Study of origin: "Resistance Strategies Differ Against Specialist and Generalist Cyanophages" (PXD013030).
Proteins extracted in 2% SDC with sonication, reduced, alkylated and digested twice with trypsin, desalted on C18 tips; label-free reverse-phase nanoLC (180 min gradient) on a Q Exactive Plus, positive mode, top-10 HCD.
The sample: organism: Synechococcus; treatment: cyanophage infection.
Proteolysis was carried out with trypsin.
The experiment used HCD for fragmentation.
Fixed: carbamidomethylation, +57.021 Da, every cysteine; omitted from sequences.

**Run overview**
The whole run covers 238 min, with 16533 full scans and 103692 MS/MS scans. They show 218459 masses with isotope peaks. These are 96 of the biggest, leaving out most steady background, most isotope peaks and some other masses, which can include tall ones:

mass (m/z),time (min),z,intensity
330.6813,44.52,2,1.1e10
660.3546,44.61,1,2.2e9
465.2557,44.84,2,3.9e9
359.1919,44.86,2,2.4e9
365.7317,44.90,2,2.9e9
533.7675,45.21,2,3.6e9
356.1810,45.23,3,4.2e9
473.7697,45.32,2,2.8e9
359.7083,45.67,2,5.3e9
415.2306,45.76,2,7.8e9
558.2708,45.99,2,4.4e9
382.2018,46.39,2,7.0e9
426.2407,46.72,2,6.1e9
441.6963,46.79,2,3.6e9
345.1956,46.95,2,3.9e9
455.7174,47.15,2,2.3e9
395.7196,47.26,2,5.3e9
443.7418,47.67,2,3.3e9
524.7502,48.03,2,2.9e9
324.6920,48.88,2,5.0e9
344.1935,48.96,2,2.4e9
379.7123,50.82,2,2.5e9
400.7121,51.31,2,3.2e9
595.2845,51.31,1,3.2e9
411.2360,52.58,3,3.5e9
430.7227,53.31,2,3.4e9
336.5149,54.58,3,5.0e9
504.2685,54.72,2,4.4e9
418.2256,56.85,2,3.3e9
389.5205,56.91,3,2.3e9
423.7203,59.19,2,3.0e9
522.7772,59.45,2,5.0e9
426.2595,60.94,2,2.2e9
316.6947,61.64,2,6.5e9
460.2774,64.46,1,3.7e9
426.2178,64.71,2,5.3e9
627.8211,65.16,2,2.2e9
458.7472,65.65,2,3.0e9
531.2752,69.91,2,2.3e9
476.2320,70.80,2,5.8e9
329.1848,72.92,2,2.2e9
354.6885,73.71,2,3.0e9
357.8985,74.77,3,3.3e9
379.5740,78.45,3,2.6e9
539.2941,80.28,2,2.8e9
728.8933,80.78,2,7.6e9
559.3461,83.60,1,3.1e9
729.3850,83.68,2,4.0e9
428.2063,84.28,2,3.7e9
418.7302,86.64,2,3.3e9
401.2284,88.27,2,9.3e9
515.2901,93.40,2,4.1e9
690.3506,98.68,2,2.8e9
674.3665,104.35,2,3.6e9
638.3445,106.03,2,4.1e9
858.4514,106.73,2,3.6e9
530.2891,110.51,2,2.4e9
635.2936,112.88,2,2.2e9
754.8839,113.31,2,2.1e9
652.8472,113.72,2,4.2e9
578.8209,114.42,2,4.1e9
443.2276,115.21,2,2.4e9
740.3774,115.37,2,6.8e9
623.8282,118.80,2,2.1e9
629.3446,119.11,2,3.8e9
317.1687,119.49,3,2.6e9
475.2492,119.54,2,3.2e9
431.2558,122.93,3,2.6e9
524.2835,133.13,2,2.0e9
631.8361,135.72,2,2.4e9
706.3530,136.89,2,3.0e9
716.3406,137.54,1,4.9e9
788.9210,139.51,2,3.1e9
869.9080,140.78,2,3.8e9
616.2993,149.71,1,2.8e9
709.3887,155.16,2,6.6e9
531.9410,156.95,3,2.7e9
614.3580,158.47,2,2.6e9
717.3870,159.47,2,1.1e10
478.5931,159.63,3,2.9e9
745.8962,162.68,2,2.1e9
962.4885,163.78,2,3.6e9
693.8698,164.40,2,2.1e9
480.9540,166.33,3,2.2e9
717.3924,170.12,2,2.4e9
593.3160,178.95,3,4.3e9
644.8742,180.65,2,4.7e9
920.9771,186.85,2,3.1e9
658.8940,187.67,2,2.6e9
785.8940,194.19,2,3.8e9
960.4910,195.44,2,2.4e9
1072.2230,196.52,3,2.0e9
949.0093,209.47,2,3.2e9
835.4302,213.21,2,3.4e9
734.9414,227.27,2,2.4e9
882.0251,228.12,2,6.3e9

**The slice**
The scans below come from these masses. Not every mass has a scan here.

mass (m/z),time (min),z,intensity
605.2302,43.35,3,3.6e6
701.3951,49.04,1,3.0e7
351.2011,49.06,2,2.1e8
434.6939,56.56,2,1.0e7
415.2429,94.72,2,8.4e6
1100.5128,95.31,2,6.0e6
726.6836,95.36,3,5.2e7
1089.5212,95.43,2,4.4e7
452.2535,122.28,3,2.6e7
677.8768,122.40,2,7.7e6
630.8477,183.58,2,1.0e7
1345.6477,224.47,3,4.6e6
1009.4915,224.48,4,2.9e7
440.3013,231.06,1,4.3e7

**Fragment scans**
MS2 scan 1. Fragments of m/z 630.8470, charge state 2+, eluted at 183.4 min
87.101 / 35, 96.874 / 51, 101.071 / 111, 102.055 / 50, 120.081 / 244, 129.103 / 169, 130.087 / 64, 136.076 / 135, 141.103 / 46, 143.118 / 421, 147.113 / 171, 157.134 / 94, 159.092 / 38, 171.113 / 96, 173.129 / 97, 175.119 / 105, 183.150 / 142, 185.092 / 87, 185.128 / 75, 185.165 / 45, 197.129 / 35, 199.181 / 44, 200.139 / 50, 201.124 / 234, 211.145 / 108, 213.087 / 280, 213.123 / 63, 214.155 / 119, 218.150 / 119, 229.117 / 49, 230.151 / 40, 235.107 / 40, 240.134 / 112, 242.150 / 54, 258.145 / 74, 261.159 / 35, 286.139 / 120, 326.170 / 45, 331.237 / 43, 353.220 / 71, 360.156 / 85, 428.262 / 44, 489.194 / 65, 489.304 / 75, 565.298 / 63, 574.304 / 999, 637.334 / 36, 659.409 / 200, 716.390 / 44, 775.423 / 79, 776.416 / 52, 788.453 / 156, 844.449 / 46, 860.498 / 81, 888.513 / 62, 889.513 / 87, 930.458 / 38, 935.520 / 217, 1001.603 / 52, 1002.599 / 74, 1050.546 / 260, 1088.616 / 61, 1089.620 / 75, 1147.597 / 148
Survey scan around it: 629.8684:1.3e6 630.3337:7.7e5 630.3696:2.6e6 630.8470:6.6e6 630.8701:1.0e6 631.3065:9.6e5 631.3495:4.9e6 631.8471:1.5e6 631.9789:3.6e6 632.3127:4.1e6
Peak annotations:
147.11 → y1
218.15 → y2
331.24 → y3
489.30 → y5
659.41 → y7
788.45 → y8
935.52 → y9
1050.55 → y10
1147.60 → y11
574.30 → y11(2+)
211.15 → b2
326.17 → b3
930.46 → b9
129.10 → y1-18
130.09 → y1-17
200.14 → y2-18
201.12 → y2-17
565.30 → y11-18(2+)
183.15 → a2
143.12 → internal-GL-28
157.13 → internal-AL-28
171.11 → internal-GL
185.09 → internal-PD-28
185.13 → internal-AL
213.09 → internal-PD
240.13 → internal-GLS-18
258.15 → internal-GLS
360.16 → internal-PDF
102.06 → Imm-E
120.08 → Imm-F
Sequences that fit:
1. IPDFEGLSALAK - 99%

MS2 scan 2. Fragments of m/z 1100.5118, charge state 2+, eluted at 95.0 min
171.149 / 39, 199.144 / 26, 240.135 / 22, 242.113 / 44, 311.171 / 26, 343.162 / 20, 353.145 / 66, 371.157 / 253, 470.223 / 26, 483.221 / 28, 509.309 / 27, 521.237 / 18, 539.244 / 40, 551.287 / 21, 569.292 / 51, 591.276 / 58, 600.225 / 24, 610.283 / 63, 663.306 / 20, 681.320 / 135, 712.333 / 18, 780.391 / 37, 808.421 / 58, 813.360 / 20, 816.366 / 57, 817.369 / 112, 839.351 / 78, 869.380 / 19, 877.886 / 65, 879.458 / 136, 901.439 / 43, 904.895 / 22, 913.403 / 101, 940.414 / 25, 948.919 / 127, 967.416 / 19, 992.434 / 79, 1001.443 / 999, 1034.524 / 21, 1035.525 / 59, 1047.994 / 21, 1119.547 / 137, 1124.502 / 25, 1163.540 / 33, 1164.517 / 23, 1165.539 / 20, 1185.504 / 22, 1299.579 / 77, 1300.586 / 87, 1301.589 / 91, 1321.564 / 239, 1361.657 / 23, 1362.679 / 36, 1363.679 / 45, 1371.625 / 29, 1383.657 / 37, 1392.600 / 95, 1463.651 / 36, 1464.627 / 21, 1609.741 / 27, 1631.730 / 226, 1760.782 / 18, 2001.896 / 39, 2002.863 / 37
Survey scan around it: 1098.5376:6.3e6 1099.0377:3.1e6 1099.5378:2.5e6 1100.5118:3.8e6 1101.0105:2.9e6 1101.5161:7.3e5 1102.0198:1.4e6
Peak annotations: -
Sequences that fit: unassigned

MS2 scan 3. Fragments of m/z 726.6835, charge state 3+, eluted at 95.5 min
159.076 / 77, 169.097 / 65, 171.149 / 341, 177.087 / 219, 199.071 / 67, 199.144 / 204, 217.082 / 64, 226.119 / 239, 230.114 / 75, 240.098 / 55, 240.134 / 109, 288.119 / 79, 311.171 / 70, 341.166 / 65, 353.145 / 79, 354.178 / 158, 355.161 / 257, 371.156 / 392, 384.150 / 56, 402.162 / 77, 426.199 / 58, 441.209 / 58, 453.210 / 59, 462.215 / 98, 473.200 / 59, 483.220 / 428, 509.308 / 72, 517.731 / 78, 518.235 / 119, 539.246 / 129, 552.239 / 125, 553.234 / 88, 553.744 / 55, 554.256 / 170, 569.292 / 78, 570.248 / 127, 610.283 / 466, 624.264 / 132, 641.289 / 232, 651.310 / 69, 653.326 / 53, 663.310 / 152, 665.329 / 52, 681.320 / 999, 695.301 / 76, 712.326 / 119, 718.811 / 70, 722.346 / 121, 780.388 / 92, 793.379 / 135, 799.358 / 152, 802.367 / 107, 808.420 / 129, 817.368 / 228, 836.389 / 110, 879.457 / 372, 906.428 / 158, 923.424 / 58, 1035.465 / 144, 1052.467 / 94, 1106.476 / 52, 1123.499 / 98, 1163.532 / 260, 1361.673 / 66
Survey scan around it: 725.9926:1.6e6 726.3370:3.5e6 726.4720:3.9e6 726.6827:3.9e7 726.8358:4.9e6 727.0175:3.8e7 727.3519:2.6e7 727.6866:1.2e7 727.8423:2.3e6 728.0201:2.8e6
Peak annotations:
177.09 → y2
817.37 → y9
199.14 → b2
569.29 → b6
808.42 → b9
879.46 → b10
1361.67 → b14
159.08 → y2-18
230.11 → y3-18
799.36 → y9-18
171.15 → a2
240.13 → internal-PAA
288.12 → internal-SEA
311.17 → internal-PAAA
354.18 → internal-PAAN
355.16 → internal-PQE
371.16 → internal-PGSE
402.16 → internal-ANSE
426.20 → internal-APQE
441.21 → internal-PAANS
483.22 → internal-PQEQ
539.25 → internal-PGSEPA
570.25 → internal-PAANSE
651.31 → internal-PQEQPA
Sequences that fit:
1. VVPGSEPAAAPQEQPAANSEAAS - 90%

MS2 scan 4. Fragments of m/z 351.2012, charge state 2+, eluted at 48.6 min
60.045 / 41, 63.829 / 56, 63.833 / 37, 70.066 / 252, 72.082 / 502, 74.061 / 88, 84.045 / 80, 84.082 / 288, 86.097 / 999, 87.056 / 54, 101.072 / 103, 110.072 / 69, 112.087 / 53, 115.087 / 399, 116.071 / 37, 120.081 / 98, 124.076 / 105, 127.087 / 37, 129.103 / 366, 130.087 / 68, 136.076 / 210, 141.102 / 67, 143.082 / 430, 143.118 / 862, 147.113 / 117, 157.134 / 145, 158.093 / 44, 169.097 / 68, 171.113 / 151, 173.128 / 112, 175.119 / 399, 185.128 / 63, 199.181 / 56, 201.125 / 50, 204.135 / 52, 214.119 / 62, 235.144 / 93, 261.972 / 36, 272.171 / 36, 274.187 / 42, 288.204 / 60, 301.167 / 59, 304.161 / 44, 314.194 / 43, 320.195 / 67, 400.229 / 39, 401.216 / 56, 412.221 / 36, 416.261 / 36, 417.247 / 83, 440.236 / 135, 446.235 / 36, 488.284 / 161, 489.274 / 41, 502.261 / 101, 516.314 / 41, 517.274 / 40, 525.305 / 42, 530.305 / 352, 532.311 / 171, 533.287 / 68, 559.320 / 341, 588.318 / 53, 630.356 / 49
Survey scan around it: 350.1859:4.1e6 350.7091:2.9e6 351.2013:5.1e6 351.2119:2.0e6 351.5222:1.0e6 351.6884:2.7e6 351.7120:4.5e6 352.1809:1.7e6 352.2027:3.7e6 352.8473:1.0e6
Peak annotations:
175.12 → y1
304.16 → y2
417.25 → y3
488.28 → y4
559.32 → y5
630.36 → y6
143.08 → b2
214.12 → b3
158.09 → y1-17
115.09 → a2
84.05 → Imm-E-18
86.10 → Imm-L/I
112.09 → Imm-R-17
Sequences that fit:
1. AAAALER - 99%

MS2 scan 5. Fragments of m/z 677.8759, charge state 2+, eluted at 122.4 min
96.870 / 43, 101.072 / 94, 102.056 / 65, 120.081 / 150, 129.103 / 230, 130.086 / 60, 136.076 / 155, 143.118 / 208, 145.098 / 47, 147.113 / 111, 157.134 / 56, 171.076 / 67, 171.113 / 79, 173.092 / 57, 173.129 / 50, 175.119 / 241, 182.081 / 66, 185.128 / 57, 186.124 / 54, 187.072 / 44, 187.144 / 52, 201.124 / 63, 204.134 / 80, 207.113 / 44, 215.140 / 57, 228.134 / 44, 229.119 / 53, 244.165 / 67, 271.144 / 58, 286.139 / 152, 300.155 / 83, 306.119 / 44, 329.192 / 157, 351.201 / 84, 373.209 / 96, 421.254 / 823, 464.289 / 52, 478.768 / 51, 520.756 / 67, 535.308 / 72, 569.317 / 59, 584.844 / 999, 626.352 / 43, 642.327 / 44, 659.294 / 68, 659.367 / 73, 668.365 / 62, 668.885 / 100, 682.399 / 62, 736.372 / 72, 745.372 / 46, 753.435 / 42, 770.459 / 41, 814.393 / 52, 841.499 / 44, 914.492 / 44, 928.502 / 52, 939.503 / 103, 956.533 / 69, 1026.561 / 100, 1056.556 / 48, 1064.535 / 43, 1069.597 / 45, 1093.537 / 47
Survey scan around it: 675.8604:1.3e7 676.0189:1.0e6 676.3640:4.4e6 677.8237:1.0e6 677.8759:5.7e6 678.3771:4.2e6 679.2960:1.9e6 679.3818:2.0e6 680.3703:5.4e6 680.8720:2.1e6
Peak annotations:
175.12 → y1
329.19 → y3
770.46 → y7
841.50 → y8
421.25 → y8(2+)
956.53 → y9
478.77 → y9(2+)
535.31 → y10(2+)
584.84 → y11(2+)
187.07 → b2
286.14 → b3
1026.56 → b10
569.32 → y5-17
682.40 → y6-17
753.44 → y7-17
939.50 → y9-17
157.13 → internal-AL-28
185.13 → internal-AL
187.14 → internal-LT-28
201.12 → internal-LD-28
215.14 → internal-LT
229.12 → internal-LD
300.16 → internal-LDA
Sequences that fit:
1. ADVLDAALTRPGR - 99%

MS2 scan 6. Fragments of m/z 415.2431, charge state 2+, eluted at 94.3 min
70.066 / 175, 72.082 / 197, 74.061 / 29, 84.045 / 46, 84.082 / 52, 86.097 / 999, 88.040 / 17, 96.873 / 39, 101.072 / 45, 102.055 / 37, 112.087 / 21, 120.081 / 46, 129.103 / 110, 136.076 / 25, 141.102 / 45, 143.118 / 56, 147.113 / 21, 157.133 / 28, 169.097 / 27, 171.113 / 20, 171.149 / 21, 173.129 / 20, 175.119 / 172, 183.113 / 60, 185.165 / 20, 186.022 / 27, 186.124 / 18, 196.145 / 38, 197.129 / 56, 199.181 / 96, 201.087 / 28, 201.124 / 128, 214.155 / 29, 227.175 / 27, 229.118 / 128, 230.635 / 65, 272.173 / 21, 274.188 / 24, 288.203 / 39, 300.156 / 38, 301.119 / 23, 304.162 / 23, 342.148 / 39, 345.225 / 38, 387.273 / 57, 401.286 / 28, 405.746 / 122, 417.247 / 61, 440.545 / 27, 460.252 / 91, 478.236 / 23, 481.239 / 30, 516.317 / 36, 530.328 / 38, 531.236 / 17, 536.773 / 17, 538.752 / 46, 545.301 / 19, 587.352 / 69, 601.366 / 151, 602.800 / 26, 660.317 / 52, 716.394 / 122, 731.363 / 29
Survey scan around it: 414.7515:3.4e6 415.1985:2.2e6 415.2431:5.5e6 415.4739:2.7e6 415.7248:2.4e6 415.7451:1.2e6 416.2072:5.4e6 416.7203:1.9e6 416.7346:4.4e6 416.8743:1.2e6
Peak annotations:
175.12 → y1
304.16 → y2
417.25 → y3
530.33 → y4
601.37 → y5
716.39 → y6
229.12 → b2
300.16 → b3
201.12 → a2
199.18 → internal-LI-28
227.18 → internal-LI
84.05 → Imm-E-18
86.10 → Imm-L/I
88.04 → Imm-D
102.06 → Imm-E
112.09 → Imm-R-17
Sequences that fit:
1. IDALIER - 95%

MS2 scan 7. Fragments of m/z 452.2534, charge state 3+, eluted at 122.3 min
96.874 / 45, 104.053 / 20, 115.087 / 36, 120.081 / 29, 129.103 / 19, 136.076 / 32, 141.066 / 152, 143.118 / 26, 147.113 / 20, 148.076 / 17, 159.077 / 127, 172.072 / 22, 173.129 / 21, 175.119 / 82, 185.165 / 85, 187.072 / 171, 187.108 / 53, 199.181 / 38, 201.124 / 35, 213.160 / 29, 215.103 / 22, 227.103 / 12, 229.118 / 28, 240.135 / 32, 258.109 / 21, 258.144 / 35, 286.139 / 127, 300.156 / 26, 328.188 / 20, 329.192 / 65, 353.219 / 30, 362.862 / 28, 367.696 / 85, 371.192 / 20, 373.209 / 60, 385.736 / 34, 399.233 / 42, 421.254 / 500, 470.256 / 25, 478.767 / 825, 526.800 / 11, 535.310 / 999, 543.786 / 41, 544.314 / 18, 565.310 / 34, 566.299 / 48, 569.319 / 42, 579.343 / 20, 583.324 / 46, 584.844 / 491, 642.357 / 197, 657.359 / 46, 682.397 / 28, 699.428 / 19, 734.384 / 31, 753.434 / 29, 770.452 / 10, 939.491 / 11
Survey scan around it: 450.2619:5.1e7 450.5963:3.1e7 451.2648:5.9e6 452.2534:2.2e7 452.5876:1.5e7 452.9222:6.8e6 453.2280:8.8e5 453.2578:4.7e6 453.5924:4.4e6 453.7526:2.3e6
Same neutral mass as scan 5, at another charge and at about the same time. Shared peaks include that scan's b2, b3, y1, y3, y8(2+), y9(2+), y10(2+) and y11(2+).
Peak annotations:
175.12 → y1
329.19 → y3
699.43 → y6
385.74 → y7(2+)
421.25 → y8(2+)
478.77 → y9(2+)
535.31 → y10(2+)
584.84 → y11(2+)
642.36 → y12(2+)
187.07 → b2
286.14 → b3
569.32 → y5-17
682.40 → y6-17
753.43 → y7-17
470.26 → y9-17(2+)
526.80 → y10-17(2+)
159.08 → a2
258.14 → a3
185.17 → internal-VL-28
187.11 → internal-DV-28
201.12 → internal-LD-28
213.16 → internal-VL
215.10 → internal-DV
229.12 → internal-LD
258.11 → internal-DAA
300.16 → internal-LDA
328.19 → internal-DVL
371.19 → internal-LDAA
Sequences that fit:
1. ADVLDAALTRPGR - 99%

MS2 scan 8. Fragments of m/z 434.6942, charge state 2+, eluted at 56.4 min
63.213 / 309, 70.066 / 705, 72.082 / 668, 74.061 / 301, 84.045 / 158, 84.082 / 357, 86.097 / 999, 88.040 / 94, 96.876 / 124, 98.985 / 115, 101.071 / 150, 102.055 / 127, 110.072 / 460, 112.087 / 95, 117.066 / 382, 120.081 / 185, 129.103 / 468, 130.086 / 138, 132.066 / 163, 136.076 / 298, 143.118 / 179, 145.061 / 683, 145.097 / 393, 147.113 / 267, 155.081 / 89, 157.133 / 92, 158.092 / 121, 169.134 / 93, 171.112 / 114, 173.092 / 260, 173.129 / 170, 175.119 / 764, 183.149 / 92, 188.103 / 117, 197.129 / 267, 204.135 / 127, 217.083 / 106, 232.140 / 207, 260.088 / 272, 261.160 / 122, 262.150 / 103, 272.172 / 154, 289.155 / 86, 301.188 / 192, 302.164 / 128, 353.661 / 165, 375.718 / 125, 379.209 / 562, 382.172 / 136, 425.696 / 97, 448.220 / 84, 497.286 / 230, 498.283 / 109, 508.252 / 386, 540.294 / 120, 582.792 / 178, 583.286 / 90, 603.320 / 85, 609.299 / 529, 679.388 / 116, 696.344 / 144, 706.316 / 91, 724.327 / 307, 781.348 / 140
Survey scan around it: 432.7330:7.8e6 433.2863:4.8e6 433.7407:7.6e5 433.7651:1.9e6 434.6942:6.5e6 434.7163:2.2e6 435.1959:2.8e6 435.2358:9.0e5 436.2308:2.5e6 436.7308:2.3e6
Peak annotations:
175.12 → y1
232.14 → y2
379.21 → y3
508.25 → y4
609.30 → y5
724.33 → y6
781.35 → y7
145.06 → b2
260.09 → b3
158.09 → y1-17
706.32 → y6-18
353.66 → y6-18(2+)
382.17 → y7-18(2+)
117.07 → a2
74.06 → Imm-T
84.05 → Imm-E-18
88.04 → Imm-D
102.06 → Imm-E
112.09 → Imm-R-17
120.08 → Imm-F
Sequences that fit:
1. SGDTEFGR - 99%

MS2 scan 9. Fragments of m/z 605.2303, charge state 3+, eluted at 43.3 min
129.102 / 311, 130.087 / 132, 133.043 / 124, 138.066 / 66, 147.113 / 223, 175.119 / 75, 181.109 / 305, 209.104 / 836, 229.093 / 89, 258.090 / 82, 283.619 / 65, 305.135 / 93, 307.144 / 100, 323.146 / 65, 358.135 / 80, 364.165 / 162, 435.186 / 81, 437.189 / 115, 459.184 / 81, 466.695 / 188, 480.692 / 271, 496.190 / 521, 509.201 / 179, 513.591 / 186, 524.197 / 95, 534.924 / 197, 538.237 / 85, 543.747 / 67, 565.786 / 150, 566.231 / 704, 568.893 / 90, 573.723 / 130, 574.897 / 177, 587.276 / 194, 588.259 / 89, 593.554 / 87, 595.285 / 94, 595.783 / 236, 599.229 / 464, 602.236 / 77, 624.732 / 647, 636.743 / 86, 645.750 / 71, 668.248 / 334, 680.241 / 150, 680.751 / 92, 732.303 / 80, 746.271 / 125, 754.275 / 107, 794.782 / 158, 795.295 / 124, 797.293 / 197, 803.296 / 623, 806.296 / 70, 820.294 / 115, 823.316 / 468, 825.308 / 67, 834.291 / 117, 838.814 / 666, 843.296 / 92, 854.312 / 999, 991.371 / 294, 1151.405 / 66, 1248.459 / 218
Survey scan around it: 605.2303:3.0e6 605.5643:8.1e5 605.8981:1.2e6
Peak annotations:
147.11 → y1
307.14 → y2
364.17 → y3
524.20 → y4
668.25 → y6
797.29 → y7
854.31 → y8
991.37 → y9
496.19 → y9(2+)
1151.41 → y10
1248.46 → y11
624.73 → y11(2+)
746.27 → y13(2+)
803.30 → y14(2+)
838.81 → y15(2+)
209.10 → b2
323.15 → b3
437.19 → b4
566.23 → b5
283.62 → b5(2+)
823.32 → b7
480.69 → b8(2+)
509.20 → b9(2+)
573.72 → b10(2+)
602.24 → b11(2+)
645.75 → b12(2+)
754.28 → b14(2+)
834.29 → b15(2+)
129.10 → y1-18
130.09 → y1-17
680.24 → y12-18(2+)
794.78 → y14-17(2+)
305.14 → b3-18
806.30 → b7-17
636.74 → b12-18(2+)
181.11 → a2
538.24 → a5
599.23 → prec-18(3+)
229.09 → internal-NN
258.09 → internal-PC
358.14 → internal-NNE
133.04 → Imm-C(cam)
Sequences that fit:
1. HANNEPCHGEGSCGCK - 99%

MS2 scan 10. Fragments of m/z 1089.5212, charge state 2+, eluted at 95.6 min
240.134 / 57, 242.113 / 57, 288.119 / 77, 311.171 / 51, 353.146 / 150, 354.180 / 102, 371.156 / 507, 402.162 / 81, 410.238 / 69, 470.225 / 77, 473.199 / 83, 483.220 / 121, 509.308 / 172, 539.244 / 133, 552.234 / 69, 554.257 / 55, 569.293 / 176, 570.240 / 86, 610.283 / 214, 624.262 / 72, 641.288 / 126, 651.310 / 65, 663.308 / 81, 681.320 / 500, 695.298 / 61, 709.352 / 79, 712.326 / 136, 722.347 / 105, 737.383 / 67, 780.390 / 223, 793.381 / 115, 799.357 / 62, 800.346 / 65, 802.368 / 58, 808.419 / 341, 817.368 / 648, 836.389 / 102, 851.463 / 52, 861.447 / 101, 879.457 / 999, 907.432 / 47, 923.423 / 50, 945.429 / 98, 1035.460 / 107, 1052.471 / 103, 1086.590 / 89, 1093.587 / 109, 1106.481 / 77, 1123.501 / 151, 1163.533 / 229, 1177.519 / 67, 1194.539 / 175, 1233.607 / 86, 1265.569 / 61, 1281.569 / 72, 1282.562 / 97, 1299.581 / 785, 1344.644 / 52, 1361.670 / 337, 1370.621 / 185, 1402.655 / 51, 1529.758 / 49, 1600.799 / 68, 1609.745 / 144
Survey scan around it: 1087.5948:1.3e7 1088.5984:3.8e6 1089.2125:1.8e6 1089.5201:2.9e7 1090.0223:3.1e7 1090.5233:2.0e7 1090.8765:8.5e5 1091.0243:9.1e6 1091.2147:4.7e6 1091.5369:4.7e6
The same neutral mass as scan 3, at another charge and at about the same time. The peaks in common include scan 3's b6, b9, b10, b14 and y9.
Peak annotations:
817.37 → y9
945.43 → y10
1299.58 → y13
1370.62 → y14
1609.75 → y17
569.29 → b6
737.38 → b8
808.42 → b9
879.46 → b10
1233.61 → b13
1361.67 → b14
1529.76 → b16
1600.80 → b17
799.36 → y9-18
800.35 → y9-17
1281.57 → y13-18
1282.56 → y13-17
861.45 → b10-18
1344.64 → b14-17
851.46 → a10
240.13 → internal-PAA
242.11 → internal-PGS
288.12 → internal-SEA
311.17 → internal-PAAA
354.18 → internal-PAAN
371.16 → internal-PGSE
402.16 → internal-ANSE
483.22 → internal-PQEQ
539.24 → internal-PGSEPA
651.31 → internal-PQEQPA
Sequences that fit:
1. VVPGSEPAAAPQEQPAANSEAAS - 90%

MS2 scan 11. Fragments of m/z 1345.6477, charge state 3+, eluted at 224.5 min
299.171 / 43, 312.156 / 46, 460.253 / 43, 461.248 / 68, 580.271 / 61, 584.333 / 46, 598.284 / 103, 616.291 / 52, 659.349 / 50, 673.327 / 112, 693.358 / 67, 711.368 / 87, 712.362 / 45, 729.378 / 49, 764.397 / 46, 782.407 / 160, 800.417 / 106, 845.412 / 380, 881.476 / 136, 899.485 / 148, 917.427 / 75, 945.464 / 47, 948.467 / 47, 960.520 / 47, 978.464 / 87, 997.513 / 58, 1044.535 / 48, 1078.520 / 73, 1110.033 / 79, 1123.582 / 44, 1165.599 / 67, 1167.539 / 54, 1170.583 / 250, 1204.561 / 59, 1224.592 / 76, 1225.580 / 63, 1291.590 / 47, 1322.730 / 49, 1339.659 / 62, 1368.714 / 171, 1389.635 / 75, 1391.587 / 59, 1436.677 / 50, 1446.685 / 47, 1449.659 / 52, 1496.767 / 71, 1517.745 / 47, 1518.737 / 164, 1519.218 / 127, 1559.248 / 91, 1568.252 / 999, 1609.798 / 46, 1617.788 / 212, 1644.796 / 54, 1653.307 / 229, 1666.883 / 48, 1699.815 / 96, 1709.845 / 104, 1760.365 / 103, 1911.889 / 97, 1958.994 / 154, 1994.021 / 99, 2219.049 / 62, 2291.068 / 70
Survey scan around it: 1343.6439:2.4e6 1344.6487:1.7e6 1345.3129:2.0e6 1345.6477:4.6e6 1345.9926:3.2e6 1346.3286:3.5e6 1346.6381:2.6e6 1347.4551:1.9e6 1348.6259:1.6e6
Peak annotations:
659.35 → y6
845.41 → y8
1204.56 → y11
1291.59 → y12
1449.66 → y14
1699.82 → y16
1911.89 → y18
2219.05 → y21
1110.03 → y21(2+)
1167.54 → y22(2+)
1389.64 → y26(2+)
1568.25 → y29(2+)
1617.79 → y30(2+)
1653.31 → y31(2+)
1709.85 → y32(2+)
1760.37 → y33(2+)
616.29 → b6
729.38 → b7
800.42 → b8
899.49 → b9
1559.25 → y29-18(2+)
1644.80 → y31-17(2+)
312.16 → b3-18
598.28 → b6-18
711.37 → b7-18
712.36 → b7-17
782.41 → b8-18
881.48 → b9-18
1339.66 → prec-17(3+)
299.17 → internal-LGQ
Sequences that fit:
1. ESLGQTLAVPFLSLEDDGLHPDHISASPFDGEGTPTQR picked at isotope +1 - 90%

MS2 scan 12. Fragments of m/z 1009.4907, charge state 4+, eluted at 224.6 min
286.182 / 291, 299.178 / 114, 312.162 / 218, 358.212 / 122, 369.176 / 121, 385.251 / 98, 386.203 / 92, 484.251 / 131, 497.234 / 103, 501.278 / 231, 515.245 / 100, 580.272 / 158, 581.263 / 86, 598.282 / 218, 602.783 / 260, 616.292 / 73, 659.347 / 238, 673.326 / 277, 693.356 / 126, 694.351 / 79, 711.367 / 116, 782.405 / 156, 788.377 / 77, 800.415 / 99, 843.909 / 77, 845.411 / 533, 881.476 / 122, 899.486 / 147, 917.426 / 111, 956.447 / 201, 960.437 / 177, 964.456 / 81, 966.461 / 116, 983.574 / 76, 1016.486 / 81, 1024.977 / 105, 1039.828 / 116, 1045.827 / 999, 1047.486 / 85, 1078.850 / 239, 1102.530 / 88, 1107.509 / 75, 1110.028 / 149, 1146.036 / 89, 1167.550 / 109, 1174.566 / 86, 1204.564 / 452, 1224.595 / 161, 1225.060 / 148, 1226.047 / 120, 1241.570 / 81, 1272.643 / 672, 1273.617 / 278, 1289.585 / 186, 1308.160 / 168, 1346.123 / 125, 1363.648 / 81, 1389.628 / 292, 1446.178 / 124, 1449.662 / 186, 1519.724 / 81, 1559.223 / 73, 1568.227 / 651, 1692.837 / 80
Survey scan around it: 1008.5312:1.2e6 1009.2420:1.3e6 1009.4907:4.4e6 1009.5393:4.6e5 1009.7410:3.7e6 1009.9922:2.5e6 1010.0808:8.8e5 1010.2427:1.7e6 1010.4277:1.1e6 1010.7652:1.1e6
Peak annotations:
501.28 → y4
659.35 → y6
845.41 → y8
960.44 → y9
1107.51 → y10
1204.56 → y11
602.78 → y11(2+)
1449.66 → y14
956.45 → y18(2+)
1024.98 → y19(2+)
1110.03 → y21(2+)
1167.55 → y22(2+)
1225.06 → y23(2+)
1289.59 → y24(2+)
1346.12 → y25(2+)
1389.63 → y26(2+)
1446.18 → y27(2+)
964.46 → y27(3+)
1519.72 → y28(2+)
1568.23 → y29(2+)
1045.83 → y29(3+)
1078.85 → y30(3+)
1102.53 → y31(3+)
515.25 → b5
616.29 → b6
800.42 → b8
899.49 → b9
484.25 → y4-17
1559.22 → y29-18(2+)
369.18 → b4-18
497.23 → b5-18
598.28 → b6-18
711.37 → b7-18
782.41 → b8-18
881.48 → b9-18
358.21 → internal-PFL
386.20 → internal-SLGQ
Sequences that fit:
1. ESLGQTLAVPFLSLEDDGLHPDHISASPFDGEGTPTQR picked at isotope +1 - 99%

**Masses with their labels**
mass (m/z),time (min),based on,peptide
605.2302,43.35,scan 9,HANNEPCHGEGSCGCK
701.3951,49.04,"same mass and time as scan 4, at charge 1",AAAALER
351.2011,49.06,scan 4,AAAALER
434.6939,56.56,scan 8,SGDTEFGR
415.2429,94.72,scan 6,IDALIER
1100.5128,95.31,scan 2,unknown
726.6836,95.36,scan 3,VVPGSEPAAAPQEQPAANSEAAS
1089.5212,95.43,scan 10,VVPGSEPAAAPQEQPAANSEAAS
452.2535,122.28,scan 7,ADVLDAALTRPGR
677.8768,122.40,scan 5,ADVLDAALTRPGR
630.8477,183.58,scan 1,IPDFEGLSALAK
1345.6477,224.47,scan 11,ESLGQTLAVPFLSLEDDGLHPDHISASPFDGEGTPTQR picked at isotope +1
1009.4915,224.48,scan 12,ESLGQTLAVPFLSLEDDGLHPDHISASPFDGEGTPTQR picked at isotope +1
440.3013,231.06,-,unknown